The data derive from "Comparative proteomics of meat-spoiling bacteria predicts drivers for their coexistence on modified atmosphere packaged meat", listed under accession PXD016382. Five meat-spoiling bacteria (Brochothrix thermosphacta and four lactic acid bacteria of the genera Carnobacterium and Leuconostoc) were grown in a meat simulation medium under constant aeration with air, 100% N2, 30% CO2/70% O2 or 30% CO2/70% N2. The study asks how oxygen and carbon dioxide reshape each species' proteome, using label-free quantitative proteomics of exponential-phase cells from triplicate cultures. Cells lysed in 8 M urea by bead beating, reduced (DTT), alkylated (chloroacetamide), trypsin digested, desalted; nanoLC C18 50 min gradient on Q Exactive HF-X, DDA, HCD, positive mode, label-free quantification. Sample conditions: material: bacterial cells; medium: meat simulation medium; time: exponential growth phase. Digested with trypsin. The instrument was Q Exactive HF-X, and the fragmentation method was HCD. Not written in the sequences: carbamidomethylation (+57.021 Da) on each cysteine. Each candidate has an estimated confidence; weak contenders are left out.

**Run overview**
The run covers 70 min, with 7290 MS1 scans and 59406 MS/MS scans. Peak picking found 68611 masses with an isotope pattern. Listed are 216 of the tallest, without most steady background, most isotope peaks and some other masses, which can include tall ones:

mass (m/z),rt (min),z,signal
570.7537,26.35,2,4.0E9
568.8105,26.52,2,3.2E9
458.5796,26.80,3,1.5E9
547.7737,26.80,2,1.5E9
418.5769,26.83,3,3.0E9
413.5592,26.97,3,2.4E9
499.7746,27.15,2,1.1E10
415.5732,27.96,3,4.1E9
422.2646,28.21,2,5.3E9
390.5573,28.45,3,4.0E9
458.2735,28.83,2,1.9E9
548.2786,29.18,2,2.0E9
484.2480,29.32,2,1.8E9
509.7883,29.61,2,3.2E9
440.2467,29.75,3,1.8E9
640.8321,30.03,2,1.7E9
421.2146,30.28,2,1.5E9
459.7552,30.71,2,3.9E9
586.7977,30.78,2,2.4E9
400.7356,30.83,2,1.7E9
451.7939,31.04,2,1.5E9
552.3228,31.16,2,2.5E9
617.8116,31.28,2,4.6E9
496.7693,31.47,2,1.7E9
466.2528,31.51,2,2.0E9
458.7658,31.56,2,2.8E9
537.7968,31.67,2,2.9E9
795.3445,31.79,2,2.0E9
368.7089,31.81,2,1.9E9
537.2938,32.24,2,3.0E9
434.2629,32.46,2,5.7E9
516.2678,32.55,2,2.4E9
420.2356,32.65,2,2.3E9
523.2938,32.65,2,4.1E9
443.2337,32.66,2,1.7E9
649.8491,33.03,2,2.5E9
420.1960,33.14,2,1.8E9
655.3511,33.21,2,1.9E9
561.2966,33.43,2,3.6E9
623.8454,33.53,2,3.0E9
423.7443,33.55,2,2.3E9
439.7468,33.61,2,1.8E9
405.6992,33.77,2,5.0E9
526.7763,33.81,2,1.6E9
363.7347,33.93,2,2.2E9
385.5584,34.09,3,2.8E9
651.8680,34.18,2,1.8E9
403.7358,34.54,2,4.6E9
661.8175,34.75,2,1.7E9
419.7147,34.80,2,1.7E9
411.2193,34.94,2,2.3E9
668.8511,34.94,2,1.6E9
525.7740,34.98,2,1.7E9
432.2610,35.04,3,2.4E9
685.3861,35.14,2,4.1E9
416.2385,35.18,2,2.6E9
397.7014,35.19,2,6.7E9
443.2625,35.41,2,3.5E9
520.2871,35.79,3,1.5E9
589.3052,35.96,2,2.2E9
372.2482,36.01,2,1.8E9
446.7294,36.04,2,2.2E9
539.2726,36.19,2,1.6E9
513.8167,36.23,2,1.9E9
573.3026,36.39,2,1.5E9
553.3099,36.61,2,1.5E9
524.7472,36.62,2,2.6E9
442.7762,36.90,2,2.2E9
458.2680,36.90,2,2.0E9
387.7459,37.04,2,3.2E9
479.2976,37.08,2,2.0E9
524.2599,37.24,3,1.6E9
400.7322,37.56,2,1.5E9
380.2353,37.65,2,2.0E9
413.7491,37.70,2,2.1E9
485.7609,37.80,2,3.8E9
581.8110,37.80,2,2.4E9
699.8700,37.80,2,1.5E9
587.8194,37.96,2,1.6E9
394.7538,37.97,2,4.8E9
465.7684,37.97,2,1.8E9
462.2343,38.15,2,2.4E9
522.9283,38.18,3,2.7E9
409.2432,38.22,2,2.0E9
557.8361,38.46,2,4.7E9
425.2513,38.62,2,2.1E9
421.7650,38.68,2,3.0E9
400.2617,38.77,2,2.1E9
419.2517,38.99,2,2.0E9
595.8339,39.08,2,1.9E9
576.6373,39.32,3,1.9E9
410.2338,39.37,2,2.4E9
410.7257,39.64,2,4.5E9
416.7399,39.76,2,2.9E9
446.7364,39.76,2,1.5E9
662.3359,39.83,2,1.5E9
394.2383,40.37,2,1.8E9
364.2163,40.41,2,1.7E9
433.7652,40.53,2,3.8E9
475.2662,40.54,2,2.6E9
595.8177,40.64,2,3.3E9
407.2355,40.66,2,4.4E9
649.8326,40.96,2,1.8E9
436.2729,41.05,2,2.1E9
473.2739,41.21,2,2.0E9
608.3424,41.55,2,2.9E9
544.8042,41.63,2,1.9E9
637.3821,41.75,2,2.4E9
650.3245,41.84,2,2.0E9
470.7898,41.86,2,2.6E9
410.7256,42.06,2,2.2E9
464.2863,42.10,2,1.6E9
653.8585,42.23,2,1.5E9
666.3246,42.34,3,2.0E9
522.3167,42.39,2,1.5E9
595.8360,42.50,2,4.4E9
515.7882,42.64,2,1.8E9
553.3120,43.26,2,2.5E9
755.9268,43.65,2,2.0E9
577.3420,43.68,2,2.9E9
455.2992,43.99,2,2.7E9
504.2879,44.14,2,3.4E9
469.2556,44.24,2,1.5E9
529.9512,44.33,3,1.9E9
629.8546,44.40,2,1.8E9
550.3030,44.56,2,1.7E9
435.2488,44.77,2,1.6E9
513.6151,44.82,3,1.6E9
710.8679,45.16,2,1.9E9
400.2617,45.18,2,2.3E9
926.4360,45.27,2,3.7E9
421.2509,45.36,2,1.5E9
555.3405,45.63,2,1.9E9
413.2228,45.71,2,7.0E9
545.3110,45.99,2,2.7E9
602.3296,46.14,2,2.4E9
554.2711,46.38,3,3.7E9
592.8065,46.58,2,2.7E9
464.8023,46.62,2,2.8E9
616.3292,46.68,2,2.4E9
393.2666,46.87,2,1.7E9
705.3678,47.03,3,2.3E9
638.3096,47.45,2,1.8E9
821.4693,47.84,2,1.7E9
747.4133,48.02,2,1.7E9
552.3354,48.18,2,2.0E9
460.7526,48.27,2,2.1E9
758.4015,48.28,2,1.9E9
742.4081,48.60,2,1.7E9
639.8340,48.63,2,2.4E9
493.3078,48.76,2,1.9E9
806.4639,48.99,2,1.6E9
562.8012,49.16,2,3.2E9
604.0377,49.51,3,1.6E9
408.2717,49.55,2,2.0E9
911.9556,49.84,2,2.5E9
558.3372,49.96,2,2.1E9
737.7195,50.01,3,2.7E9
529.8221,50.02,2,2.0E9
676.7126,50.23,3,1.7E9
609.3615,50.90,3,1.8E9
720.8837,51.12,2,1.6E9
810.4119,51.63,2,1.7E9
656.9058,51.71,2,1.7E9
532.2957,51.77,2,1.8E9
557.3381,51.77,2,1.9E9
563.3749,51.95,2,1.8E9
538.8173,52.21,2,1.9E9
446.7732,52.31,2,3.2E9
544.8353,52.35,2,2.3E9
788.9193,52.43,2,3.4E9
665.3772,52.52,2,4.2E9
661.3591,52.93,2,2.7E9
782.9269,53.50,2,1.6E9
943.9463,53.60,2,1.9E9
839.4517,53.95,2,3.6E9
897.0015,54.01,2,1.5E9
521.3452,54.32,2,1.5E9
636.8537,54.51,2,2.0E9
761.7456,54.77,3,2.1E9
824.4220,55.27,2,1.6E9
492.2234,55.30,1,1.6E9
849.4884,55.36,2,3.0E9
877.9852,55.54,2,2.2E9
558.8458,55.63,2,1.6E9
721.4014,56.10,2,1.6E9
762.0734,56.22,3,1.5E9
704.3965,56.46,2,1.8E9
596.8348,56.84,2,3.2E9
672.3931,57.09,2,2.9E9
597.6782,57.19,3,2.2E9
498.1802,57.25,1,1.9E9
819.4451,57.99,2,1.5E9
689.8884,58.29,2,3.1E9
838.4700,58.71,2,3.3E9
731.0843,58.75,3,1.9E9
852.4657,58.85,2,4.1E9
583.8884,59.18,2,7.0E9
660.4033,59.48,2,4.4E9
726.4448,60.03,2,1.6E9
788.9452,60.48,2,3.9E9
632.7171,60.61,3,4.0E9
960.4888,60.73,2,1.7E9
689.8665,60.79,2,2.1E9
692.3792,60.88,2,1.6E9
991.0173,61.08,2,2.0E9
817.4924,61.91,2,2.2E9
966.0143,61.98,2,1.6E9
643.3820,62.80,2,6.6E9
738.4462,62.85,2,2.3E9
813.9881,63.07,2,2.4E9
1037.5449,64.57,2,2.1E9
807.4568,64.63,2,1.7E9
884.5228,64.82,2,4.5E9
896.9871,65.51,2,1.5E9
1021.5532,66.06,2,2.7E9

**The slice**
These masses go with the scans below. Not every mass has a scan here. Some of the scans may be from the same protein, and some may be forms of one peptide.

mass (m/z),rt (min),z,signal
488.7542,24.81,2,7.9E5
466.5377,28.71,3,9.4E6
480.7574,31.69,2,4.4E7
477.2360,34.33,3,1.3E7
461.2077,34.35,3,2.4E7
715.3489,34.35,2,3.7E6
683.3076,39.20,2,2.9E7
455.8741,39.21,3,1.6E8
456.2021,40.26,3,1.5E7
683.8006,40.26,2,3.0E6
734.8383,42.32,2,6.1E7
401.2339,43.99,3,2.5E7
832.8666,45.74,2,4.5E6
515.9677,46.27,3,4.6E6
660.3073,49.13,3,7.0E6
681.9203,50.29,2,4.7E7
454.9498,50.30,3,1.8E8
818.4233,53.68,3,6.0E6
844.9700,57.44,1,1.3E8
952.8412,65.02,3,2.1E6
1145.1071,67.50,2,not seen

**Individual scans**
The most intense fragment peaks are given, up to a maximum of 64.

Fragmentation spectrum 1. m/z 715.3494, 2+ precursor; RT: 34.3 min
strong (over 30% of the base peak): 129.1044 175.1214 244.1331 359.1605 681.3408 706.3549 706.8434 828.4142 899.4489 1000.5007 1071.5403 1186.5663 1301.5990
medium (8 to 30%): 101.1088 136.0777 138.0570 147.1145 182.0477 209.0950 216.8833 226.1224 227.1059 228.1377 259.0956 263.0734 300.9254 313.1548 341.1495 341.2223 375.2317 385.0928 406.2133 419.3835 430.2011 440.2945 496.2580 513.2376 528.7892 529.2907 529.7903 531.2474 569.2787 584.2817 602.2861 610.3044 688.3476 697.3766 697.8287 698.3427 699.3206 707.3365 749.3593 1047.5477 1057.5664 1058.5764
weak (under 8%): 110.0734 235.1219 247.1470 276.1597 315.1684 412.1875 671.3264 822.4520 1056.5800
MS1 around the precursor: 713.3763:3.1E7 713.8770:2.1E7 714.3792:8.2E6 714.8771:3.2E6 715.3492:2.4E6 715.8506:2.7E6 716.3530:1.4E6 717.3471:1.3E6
Assignments:
828.4142 → y7
899.4489 → y8
1000.5007 → y9
681.3408 → y6
1301.5990 → y12
175.1214 → y1
706.8434 → parent-NH3(2+)
244.1331 → b2
1071.5403 → y10
1186.5663 → y11
359.1605 → b3
610.3044 → y5
226.1224 → b2-H2O
430.2011 → b4
513.2376 → b5-H2O
101.1088 → a1
602.2861 → b6
341.1495 → b3-H2O
749.3593 → b7
531.2474 → b5
136.0777 → immonium Y
496.2580 → y4
227.1059 → b2-NH3
584.2817 → b6-H2O
412.1875 → b4-H2O
Best candidate: KDDATAFANSAYR
Match probability: 99%

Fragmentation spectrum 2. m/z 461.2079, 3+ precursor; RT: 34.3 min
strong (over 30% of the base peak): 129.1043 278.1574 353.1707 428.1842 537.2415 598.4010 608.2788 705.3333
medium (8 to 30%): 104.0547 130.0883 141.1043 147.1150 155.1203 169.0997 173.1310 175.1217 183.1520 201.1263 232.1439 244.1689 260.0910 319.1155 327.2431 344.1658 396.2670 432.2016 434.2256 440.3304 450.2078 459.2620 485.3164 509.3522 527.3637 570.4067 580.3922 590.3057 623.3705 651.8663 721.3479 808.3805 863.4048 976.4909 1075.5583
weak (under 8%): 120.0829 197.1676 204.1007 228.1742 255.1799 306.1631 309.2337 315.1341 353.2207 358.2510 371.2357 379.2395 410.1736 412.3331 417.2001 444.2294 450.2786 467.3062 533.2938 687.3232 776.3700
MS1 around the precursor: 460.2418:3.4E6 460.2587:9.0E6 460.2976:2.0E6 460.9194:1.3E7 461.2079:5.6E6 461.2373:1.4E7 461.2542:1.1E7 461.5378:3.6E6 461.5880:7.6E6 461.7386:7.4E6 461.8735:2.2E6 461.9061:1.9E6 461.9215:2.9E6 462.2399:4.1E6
Assignments:
104.0547 → immonium M
434.2256 → y3
175.1217 → y1
533.2938 → y4
306.1631 → y2
120.0829 → immonium F
Best candidate: MM[+15.9949]HGFNDVQMR
Match probability: 60%
Other contenders: M[+15.9949]MHGFNDVQMR [20%]; MMHGFNDVQM[+15.9949]R [5%]

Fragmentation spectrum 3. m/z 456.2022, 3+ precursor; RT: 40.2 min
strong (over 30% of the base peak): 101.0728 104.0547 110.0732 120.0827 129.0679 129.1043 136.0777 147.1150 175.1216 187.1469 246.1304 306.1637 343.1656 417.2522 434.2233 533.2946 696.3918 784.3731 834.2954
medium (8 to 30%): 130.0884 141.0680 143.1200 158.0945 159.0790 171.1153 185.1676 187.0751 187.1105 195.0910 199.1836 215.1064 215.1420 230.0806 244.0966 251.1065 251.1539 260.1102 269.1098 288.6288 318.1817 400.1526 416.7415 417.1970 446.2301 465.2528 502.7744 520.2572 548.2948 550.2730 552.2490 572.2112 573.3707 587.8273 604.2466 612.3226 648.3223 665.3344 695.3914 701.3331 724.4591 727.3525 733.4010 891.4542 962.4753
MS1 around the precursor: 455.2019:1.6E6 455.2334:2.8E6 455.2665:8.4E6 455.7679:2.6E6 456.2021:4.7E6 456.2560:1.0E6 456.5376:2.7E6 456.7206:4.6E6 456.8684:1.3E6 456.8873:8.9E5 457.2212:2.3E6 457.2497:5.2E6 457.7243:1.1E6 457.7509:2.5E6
Assignments:
434.2233 → y3
101.0728 → immonium Q
306.1637 → y2
104.0547 → immonium M
175.1216 → y1
343.1656 → int(DVQ)
533.2946 → y4
110.0732 → immonium H
120.0827 → immonium F
834.2954 → b7
417.1970 → y3-NH3
400.1526 → b3
648.3223 → y5
158.0945 → y1-NH3
604.2466 → b5
Best candidate: MMHGFN[+0.9840]DVQMR
Match probability: 98%

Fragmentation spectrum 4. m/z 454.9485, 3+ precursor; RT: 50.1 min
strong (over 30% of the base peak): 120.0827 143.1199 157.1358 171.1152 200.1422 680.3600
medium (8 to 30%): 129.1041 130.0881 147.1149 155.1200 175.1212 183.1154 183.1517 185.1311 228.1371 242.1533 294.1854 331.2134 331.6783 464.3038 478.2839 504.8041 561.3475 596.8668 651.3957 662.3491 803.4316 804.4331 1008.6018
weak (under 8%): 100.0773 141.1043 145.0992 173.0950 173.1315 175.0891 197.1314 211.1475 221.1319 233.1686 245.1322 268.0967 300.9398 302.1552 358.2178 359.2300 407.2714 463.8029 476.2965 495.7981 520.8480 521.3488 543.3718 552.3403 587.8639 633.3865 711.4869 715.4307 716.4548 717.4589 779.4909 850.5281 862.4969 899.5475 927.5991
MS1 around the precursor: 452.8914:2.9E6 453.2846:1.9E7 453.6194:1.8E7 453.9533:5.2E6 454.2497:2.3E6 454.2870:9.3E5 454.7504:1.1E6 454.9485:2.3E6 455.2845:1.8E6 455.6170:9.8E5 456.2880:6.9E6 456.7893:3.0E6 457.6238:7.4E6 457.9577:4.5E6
Assignments:
143.1199 → a2
200.1422 → int(AK)
171.1152 → b2
157.1358 → int(AL-CO)
120.0827 → immonium F
596.8668 → y11(2+)
129.1041 → y1-H2O
651.3957 → y5
504.8041 → y9(2+)
147.1149 → y1
1008.6018 → y9
294.1854 → y2
242.1533 → b3
185.1311 → int(AL)
561.3475 → y10(2+)
130.0881 → y1-NH3
145.0992 → int(TA-CO)
850.5281 → y7
358.2178 → int(PFL)
495.7981 → y9-H2O(2+)
587.8639 → y11-H2O(2+)
779.4909 → y6
173.0950 → int(TA)
552.3403 → y10-H2O(2+)
476.2965 → y8(2+)
407.2714 → y3
245.1322 → int(PF)
Best candidate: AVALGTAKPFLFK
Match probability: 99%

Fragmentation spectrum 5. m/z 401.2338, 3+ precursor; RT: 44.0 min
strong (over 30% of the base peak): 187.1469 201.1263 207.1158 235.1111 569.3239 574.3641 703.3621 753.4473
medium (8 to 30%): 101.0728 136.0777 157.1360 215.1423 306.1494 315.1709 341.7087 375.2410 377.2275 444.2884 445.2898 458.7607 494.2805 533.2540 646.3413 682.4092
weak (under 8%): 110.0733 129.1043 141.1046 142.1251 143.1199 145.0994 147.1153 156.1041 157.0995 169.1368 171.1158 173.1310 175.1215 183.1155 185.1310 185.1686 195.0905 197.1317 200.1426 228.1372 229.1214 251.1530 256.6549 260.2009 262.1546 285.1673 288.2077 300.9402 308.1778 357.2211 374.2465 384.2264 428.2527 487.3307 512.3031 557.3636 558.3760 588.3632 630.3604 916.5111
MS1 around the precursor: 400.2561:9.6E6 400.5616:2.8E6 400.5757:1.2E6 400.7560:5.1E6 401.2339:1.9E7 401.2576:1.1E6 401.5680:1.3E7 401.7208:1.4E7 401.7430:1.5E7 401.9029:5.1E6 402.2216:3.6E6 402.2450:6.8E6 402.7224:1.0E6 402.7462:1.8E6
Assignments:
187.1469 → a2
201.1263 → int(LS)
569.3239 → y5
207.1158 → int(AY-CO)
235.1111 → int(AY)
753.4473 → y7
136.0777 → immonium Y
682.4092 → y6
215.1423 → b2
306.1494 → int(AYA)
377.2275 → y7(2+)
341.7087 → y6(2+)
458.7607 → y8(2+)
157.1360 → int(LA-CO)
494.2805 → y9(2+)
375.2410 → y3
512.3031 → y4
175.1215 → y1
143.1199 → int(LG-CO)
285.1673 → y5(2+)
262.1546 → y2
256.6549 → y4(2+)
197.1317 → b2-H2O
183.1155 → int(LS-H2O)
185.1310 → int(LA)
110.0733 → immonium H
173.1310 → int(LS-CO)
916.5111 → y8
308.1778 → int(LGH)
195.0905 → int(GH)
251.1530 → int(HL)
171.1158 → int(LG)
Best candidate: TLAYALGHLSR
Match probability: 99%

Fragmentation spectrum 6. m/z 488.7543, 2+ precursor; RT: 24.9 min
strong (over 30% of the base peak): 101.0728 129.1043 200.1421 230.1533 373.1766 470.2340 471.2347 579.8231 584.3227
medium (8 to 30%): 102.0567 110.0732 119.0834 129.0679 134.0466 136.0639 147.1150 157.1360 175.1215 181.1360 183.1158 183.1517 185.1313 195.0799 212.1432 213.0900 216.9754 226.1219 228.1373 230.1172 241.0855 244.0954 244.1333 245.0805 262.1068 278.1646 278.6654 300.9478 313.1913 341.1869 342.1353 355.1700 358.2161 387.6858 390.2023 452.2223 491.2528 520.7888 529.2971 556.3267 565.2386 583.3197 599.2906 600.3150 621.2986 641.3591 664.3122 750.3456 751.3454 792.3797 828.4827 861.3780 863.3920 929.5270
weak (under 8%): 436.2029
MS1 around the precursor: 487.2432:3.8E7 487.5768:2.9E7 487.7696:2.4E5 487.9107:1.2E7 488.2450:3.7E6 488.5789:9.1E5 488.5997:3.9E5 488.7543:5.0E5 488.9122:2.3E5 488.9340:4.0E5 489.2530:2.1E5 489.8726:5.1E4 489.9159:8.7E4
Assignments:
101.0728 → immonium Q
102.0567 → immonium E
664.3122 → y5
387.6858 → y6-H2O(2+)
565.2386 → y4
157.1360 → a2
185.1313 → b2
600.3150 → y5-CH4SO
792.3797 → y6
313.1913 → b3
175.1215 → y1
436.2029 → y3
Best candidate: LAQVENM[+15.9949]R
Match probability: 90%

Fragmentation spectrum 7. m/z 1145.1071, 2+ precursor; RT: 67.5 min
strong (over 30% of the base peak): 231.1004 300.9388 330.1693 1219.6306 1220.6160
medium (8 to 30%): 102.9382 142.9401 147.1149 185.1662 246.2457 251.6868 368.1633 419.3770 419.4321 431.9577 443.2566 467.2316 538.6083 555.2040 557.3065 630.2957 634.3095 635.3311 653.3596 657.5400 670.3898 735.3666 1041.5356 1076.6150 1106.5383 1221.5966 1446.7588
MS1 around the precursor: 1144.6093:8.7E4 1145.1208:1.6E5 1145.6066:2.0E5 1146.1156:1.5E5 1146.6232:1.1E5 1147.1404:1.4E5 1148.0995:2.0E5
Assignments: no assignments
Best candidate: unidentified

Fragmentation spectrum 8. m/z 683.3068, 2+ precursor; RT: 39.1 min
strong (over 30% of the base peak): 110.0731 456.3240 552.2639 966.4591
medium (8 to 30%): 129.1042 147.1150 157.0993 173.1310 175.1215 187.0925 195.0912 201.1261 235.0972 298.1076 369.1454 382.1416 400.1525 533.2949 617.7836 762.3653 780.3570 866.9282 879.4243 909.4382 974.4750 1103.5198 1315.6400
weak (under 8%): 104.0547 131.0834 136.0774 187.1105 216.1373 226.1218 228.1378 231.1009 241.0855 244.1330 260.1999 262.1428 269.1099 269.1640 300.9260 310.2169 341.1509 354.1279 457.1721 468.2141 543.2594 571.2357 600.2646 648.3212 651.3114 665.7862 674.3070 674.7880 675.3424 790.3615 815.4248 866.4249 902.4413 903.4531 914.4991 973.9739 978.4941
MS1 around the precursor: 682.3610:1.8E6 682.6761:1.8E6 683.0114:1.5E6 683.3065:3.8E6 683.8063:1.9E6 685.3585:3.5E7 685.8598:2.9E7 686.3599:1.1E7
Relative to scan 3, this peptide measures about 0.99 Da lighter. Shared peaks include scan 3's b3, y1, y4 and y5.
Assignments:
552.2639 → y9(2+)
966.4591 → y8
110.0731 → immonium H
400.1525 → b3
533.2949 → y4
909.4382 → y7
762.3653 → y6
1103.5198 → y9
175.1215 → y1
195.0912 → int(HG)
235.0972 → a2
617.7836 → y10(2+)
382.1416 → b3-H2O
269.1099 → int(MH)
228.1378 → int(VQ)
543.2594 → y9-H2O(2+)
457.1721 → b4
104.0547 → immonium M
648.3212 → y5
674.3070 → parent-H2O(2+)
674.7880 → parent-NH3(2+)
Best candidate: MMHGFNDVQMR
Match probability: 99%

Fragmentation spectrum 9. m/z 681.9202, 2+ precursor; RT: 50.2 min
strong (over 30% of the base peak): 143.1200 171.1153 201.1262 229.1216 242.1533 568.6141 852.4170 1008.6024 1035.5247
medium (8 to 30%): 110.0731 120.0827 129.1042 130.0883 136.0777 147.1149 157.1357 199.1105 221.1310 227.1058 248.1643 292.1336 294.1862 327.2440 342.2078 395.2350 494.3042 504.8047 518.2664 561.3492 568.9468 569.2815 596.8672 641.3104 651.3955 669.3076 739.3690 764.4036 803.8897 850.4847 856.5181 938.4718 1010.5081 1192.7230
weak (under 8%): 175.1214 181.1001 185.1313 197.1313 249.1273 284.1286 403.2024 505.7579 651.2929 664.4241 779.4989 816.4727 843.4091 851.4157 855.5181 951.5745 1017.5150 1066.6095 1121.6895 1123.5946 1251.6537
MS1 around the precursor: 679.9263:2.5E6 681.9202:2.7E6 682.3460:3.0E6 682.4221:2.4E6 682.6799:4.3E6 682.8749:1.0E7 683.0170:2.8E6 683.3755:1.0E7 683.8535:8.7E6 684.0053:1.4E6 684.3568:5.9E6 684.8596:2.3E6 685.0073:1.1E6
Same neutral mass as scan 4, at another charge and at about the same time. Recurring here: that scan's y1, y2, y5, y6, y9, y9(2+), y10(2+) and y11(2+).
Assignments:
242.1533 → b3
171.1153 → b2
1008.6024 → y9
143.1200 → a2
147.1149 → y1
120.0827 → immonium F
129.1042 → y1-H2O
651.3955 → y5
596.8672 → y11(2+)
294.1862 → y2
561.3492 → y10(2+)
130.0883 → y1-NH3
504.8047 → y9(2+)
1192.7230 → y11
1121.6895 → y10
951.5745 → y8
779.4989 → y6
Best candidate: AVALGTAKPFLFK
Match probability: 99%
Probable second peptide in the scan: IGALCGEAVVFTK [z=2] - y2 248.1643, y3 395.2350, y4 494.3042, y8 850.4847, y9 1010.5081, y10 1123.5946, y12 1251.6537

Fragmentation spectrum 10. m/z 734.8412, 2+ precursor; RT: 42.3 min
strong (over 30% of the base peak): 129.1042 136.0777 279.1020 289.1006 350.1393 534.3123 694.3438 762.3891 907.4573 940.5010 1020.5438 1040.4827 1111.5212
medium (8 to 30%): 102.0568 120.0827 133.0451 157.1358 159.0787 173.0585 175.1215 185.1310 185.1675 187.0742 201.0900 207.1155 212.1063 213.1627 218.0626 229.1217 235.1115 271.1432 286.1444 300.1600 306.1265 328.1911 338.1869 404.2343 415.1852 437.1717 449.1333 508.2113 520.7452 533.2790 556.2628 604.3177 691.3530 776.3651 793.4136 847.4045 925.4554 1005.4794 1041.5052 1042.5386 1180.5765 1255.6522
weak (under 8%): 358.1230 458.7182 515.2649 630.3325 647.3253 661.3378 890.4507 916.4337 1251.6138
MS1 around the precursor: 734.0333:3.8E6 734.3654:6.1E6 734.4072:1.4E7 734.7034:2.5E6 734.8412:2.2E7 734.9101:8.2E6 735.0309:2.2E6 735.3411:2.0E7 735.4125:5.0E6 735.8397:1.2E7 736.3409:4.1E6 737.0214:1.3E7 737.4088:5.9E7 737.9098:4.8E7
Assignments:
136.0777 → immonium Y
289.1006 → b3
907.4573 → y7
694.3438 → y5
534.3123 → y4
1020.5438 → y8
1180.5765 → y9
218.0626 → b2
793.4136 → y6
449.1333 → b4
133.0451 → a1
175.1215 → y1
338.1869 → y2
1251.6138 → y10
Best candidate: CGACLNVCPVYR
Match probability: 99%

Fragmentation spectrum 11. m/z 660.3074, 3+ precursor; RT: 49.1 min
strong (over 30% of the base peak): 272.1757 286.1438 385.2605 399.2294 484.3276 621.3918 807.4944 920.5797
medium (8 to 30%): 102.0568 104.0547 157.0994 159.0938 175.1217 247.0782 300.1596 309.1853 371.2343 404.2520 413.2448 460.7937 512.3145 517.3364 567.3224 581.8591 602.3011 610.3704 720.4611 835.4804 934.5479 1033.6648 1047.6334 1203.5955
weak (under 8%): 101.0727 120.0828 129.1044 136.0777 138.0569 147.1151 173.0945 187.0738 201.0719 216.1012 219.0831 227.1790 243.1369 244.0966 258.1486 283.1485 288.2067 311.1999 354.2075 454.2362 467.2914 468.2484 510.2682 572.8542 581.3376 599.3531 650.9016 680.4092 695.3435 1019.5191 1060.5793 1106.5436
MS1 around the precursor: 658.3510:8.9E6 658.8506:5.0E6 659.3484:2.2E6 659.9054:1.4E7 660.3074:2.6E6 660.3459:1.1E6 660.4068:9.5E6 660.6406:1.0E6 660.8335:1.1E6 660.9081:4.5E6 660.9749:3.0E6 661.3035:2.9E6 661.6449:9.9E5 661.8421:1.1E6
Assignments:
104.0547 → immonium M
1203.5955 → y9
159.0938 → immonium W
602.3011 → y9(2+)
102.0568 → immonium E
247.0782 → b2
129.1044 → y1-H2O
101.0727 → immonium Q
219.0831 → a2
695.3435 → y10(2+)
147.1151 → y1
1106.5436 → y8
Best candidate: MDQTNWPSEWQDKWK
Match probability: 90%

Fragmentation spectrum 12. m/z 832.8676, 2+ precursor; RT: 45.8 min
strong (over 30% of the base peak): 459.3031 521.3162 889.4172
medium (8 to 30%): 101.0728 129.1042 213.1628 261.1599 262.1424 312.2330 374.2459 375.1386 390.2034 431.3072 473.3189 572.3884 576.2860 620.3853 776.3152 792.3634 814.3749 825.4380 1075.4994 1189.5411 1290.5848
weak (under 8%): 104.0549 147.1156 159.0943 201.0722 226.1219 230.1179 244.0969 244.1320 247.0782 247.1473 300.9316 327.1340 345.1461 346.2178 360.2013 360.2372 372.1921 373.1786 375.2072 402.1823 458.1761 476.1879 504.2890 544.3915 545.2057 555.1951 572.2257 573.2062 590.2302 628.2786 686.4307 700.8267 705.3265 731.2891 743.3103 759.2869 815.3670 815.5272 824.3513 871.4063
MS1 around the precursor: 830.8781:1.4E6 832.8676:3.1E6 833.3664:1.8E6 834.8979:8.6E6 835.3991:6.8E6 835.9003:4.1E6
Against scan 11, this peptide measures about 314.18 Da lighter. The peaks in common include scan 11's b2 and y1. Shifted by that mass: scan 11's y8 to 792.3634 (y6 here), y9 to 889.4172 (y7 here).
Assignments:
889.4172 → y7
1075.4994 → y8
576.2860 → y4
375.1386 → b3
101.0728 → immonium Q
1189.5411 → y9
792.3634 → y6
129.1042 → y1-H2O
1290.5848 → y10
262.1424 → y2
390.2034 → y3
776.3152 → b6
104.0549 → immonium M
759.2869 → b6-NH3
743.3103 → int(PSEWQD)
147.1156 → y1
247.0782 → b2
244.0969 → int(DQ)
476.1879 → b4
244.1320 → y2-H2O
159.0943 → immonium W
458.1761 → b4-H2O
628.2786 → int(PSEWQ)
824.3513 → parent-NH3(2+)
372.1921 → y3-H2O
373.1786 → y3-NH3
327.1340 → int(DQT-H2O)
871.4063 → y7-H2O
590.2302 → b5
230.1179 → int(QT)
572.2257 → b5-H2O
700.8267 → y11-H2O(2+)
573.2062 → b5-NH3
402.1823 → int(TNW)
705.3265 → y5
345.1461 → int(DQT)
Best candidate: MDQTNWPSEWQDK
Match probability: 99%

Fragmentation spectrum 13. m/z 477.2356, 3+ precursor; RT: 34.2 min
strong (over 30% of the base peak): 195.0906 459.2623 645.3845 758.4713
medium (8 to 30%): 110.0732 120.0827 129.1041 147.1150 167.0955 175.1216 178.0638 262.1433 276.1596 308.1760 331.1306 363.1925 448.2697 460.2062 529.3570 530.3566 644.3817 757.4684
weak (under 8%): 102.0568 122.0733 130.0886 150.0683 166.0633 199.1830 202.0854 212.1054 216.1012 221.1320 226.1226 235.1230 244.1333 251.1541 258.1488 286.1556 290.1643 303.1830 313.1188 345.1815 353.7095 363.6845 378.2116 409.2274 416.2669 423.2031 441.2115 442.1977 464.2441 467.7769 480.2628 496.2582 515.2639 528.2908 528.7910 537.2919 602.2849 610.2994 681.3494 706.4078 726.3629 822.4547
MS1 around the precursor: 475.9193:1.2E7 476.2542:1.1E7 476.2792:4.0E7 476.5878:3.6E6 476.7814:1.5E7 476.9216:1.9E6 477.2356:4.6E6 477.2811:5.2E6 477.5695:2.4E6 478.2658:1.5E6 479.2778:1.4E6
The same neutral mass as scan 1, at another charge and at about the same time. The peaks in common include scan 1's b2, b6, y1, y4, y5 and y6.
Assignments:
120.0827 → immonium F
175.1216 → y1
602.2849 → b6
610.2994 → y5
681.3494 → y6
244.1333 → b2
496.2582 → y4
226.1226 → b2-H2O
409.2274 → y3
Best candidate: KDDATAFANSAYR
Match probability: 90%
Probable second peptide in the scan: GHLDIIQR [z=2] - b2 195.0906, y2 303.1830, b3 308.1760, y3 416.2669, b4 423.2031, y4 529.3570, y5 644.3817, y6 757.4684

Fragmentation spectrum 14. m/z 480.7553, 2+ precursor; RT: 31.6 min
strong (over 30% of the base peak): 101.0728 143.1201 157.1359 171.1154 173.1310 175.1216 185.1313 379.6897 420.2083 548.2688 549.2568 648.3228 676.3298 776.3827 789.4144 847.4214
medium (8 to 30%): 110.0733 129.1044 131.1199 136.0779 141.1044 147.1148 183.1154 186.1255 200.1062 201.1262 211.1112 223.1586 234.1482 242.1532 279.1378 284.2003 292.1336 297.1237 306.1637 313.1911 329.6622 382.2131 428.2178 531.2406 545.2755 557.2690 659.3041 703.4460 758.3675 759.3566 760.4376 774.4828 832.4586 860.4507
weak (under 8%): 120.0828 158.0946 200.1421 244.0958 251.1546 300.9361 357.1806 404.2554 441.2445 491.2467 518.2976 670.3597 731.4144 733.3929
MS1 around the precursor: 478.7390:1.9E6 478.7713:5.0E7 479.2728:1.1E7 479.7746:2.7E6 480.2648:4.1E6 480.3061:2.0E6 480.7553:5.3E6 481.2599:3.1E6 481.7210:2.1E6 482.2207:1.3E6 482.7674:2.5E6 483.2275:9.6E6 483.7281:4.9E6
Compared with scan 6, this peptide measures about 16.00 Da lighter. Shared peaks include that scan's b2, b3 and y1. Shifted by that mass: scan 6's y3 to 420.2083, y5 to 648.3228, y6 to 776.3827.
Assignments:
648.3228 → y5
549.2568 → y4
157.1359 → a2
776.3827 → y6
379.6897 → y6-H2O(2+)
101.0728 → immonium Q
185.1313 → b2
847.4214 → y7
175.1216 → y1
420.2083 → y3
759.3566 → y6-NH3
313.1911 → b3
306.1637 → y2
428.2178 → int(AQVE)
531.2406 → y4-H2O
758.3675 → y6-H2O
357.1806 → int(QVE)
158.0946 → y1-NH3
Best candidate: LAQVENMR
Match probability: 99%
Probable second peptide in the scan: VALQGNAMR [z=2] - b2 171.1154, b3 284.2003, y4 491.2467, y5 548.2688, y6 676.3298, y7 789.4144, y8 860.4507

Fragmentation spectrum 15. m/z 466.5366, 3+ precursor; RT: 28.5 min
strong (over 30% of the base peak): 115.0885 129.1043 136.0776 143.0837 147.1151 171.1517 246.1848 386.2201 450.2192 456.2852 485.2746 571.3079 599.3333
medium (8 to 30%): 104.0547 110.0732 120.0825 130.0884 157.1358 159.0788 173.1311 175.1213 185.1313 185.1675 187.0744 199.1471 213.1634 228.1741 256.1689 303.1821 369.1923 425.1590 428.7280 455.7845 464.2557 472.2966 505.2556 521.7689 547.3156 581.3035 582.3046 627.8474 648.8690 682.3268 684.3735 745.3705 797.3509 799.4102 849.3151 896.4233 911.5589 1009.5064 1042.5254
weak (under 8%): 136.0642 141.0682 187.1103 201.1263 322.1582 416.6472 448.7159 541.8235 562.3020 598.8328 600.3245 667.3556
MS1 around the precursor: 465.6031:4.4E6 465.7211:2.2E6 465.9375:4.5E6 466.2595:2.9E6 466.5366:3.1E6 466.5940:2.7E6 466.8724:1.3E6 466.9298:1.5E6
Assignments:
386.2201 → y3-CH4SO
450.2192 → y3
110.0732 → immonium H
175.1213 → y1
425.1590 → b7(2+)
849.3151 → b7
104.0547 → immonium M
120.0825 → immonium F
322.1582 → y2
416.6472 → b7-NH3(2+)
Best candidate: MM[+15.9949]HGFNDVQM[+15.9949]R
Match probability: 60%
Other contenders: M[+15.9949]MHGFNDVQM[+15.9949]R [30%]

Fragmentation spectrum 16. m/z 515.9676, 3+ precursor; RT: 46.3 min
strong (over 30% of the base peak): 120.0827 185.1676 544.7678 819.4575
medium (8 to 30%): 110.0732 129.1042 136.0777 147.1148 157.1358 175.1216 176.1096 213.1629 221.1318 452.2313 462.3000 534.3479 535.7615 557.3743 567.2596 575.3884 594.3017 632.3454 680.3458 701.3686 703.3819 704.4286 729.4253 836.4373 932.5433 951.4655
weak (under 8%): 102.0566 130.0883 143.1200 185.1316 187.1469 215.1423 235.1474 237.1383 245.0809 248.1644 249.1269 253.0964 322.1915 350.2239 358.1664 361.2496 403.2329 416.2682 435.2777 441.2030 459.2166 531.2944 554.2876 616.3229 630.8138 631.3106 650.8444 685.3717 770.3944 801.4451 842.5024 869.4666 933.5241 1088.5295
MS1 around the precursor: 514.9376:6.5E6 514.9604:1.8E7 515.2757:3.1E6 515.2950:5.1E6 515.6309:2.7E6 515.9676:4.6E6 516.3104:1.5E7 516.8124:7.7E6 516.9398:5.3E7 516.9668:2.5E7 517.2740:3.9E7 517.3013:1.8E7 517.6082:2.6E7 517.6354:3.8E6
Assignments:
175.1216 → y1
729.4253 → b7
703.3819 → y7
632.3454 → y6
416.2682 → y4
531.2944 → y5
842.5024 → b8
102.0566 → immonium E
685.3717 → y7-H2O
Best candidate: KGETSLLLATDVAAR via the M+1 peak
Match probability: 90%

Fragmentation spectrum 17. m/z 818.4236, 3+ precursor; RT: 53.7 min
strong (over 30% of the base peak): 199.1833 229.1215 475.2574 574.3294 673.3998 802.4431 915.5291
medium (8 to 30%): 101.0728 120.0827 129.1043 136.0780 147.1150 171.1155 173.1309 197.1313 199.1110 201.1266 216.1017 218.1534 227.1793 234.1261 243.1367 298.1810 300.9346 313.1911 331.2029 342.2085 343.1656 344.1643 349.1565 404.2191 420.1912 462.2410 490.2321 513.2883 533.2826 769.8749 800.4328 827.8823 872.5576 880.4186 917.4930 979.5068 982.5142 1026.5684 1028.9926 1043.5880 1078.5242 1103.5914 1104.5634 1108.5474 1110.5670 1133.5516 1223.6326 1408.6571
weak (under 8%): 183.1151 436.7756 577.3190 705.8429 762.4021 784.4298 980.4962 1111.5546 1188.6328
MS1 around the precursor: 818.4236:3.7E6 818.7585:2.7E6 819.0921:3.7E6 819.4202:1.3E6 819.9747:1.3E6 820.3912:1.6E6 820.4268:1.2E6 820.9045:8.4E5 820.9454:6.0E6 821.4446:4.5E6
Assignments:
802.4431 → y8
915.5291 → y9
673.3998 → y7
574.3294 → y6
475.2574 → y5
229.1215 → b2
404.2191 → y4
120.0827 → immonium F
129.1043 → y1-H2O
201.1266 → a2
343.1656 → b3
1043.5880 → y10
462.2410 → a4
101.0728 → immonium Q
218.1534 → y2
769.8749 → b13(2+)
1108.5474 → b9
147.1150 → y1
1104.5634 → y20-NH3(2+)
490.2321 → b4
1026.5684 → y10-NH3
979.5068 → b8
344.1643 → int(SQQ)
216.1017 → int(SQ)
243.1367 → int(IE)
342.2085 → int(IEV)
982.5142 → y18(2+)
171.1155 → int(VA)
513.2883 → y10-H2O(2+)
577.3190 → y11-H2O(2+)
784.4298 → y8-H2O
705.8429 → b12(2+)
Best candidate: LDNFFDKVESSQQIEVVAGEAK
Match probability: 99%

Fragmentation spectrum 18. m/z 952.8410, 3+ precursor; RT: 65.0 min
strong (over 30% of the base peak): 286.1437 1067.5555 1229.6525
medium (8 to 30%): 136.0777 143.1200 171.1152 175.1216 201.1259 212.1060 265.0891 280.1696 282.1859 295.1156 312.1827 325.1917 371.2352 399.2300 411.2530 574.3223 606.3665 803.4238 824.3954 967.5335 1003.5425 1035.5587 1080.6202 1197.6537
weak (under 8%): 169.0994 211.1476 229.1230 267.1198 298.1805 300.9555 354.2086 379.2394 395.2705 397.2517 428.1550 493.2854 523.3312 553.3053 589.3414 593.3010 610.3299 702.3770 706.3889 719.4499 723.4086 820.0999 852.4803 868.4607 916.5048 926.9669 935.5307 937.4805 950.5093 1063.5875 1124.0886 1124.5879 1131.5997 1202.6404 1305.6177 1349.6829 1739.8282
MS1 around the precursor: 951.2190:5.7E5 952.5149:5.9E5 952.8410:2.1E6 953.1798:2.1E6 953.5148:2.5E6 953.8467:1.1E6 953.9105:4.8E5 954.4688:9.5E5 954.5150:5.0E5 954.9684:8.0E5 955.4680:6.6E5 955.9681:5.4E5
Assignments:
286.1437 → b3
1067.5555 → y18(2+)
1229.6525 → y21(2+)
143.1200 → a2
171.1152 → b2
212.1060 → int(PN)
325.1917 → int(LPN)
371.2352 → a4
175.1216 → y1
574.3223 → y4
1197.6537 → y21-CH4SO(2+)
1035.5587 → y18-CH4SO(2+)
312.1827 → y2
803.4238 → y6
606.3665 → int(PNLPAI)
201.1259 → int(SL)
136.0777 → immonium Y
1003.5425 → y8
282.1859 → int(LPA)
411.2530 → y3
399.2300 → b4
1124.5879 → y19(2+) iso1
1131.5997 → y9
395.2705 → int(LPAI)
593.3010 → b6-NH3
723.4086 → b7
926.9669 → y15(2+)
1739.8282 → y14
702.3770 → y5
610.3299 → b6
169.0994 → int(PA)
1124.0886 → y19(2+)
229.1230 → int(ID)
706.3889 → b7-NH3
493.2854 → int(PNLPA)
1202.6404 → y10
916.5048 → y7
523.3312 → int(PAIIQ)
211.1476 → int(LP)
1349.6829 → y11
Best candidate: GIDLPNLPAIIQFDM[+15.9949]AQSLTQYVHR
Match probability: 99%

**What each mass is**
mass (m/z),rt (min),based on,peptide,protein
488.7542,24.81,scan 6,LAQVENM[+15.9949]R,ATP-dependent helicase (A0A1D2L254)
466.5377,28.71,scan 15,MM[+15.9949]HGFNDVQM[+15.9949]R (site uncertain),lutB
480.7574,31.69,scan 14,LAQVENMR,ATP-dependent helicase (A0A1D2L254)
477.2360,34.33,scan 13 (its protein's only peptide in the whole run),KDDATAFANSAYR,UPF0346 protein BTBSAS_140029 (A0A1D2KRY6) (rests on one peptide)
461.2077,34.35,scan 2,MM[+15.9949]HGFNDVQMR (site uncertain),lutB
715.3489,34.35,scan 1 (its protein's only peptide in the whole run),KDDATAFANSAYR,UPF0346 protein BTBSAS_140029 (A0A1D2KRY6) (rests on one peptide)
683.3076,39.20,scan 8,MMHGFNDVQMR,lutB
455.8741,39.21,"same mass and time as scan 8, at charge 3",MMHGFNDVQMR,lutB
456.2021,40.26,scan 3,MMHGFN[+0.9840]DVQMR,lutB
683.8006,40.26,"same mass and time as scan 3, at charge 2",MMHGFN[+0.9840]DVQMR,lutB
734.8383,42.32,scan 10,CGACLNVCPVYR,lutB
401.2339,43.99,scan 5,TLAYALGHLSR,ATP-dependent helicase (A0A1D2L254)
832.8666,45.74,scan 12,MDQTNWPSEWQDK,ATP-dependent helicase (A0A1D2L254)
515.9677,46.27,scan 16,KGETSLLLATDVAAR via the M+1 peak,ATP-dependent helicase (A0A1D2L254)
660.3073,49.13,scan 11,MDQTNWPSEWQDKWK,ATP-dependent helicase (A0A1D2L254)
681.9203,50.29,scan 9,AVALGTAKPFLFK,lutB
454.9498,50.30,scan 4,AVALGTAKPFLFK,lutB
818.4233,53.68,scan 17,LDNFFDKVESSQQIEVVAGEAK,ATP-dependent helicase (A0A1D2L254)
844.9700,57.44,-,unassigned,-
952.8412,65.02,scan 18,GIDLPNLPAIIQFDM[+15.9949]AQSLTQYVHR,ATP-dependent helicase (A0A1D2L254)
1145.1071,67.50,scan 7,unassigned,-

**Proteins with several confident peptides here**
- Scans 2, 3, 4, 8, 9, 10 and 15: 3 peptides of Component of an iron-sulfur oxidase (lutB, A0A1D2KNF7). These scans cover residues 316-327 and 396-419 of its 494 residues.
- Scans 5, 6, 11, 12, 14, 16, 17 and 18: 7 peptides of ATP-dependent helicase (BTBSAS_10292, A0A1D2L254). These scans cover residues 1-15, 50-60, 184-205, 229-236 and 282-321 of its 374 residues.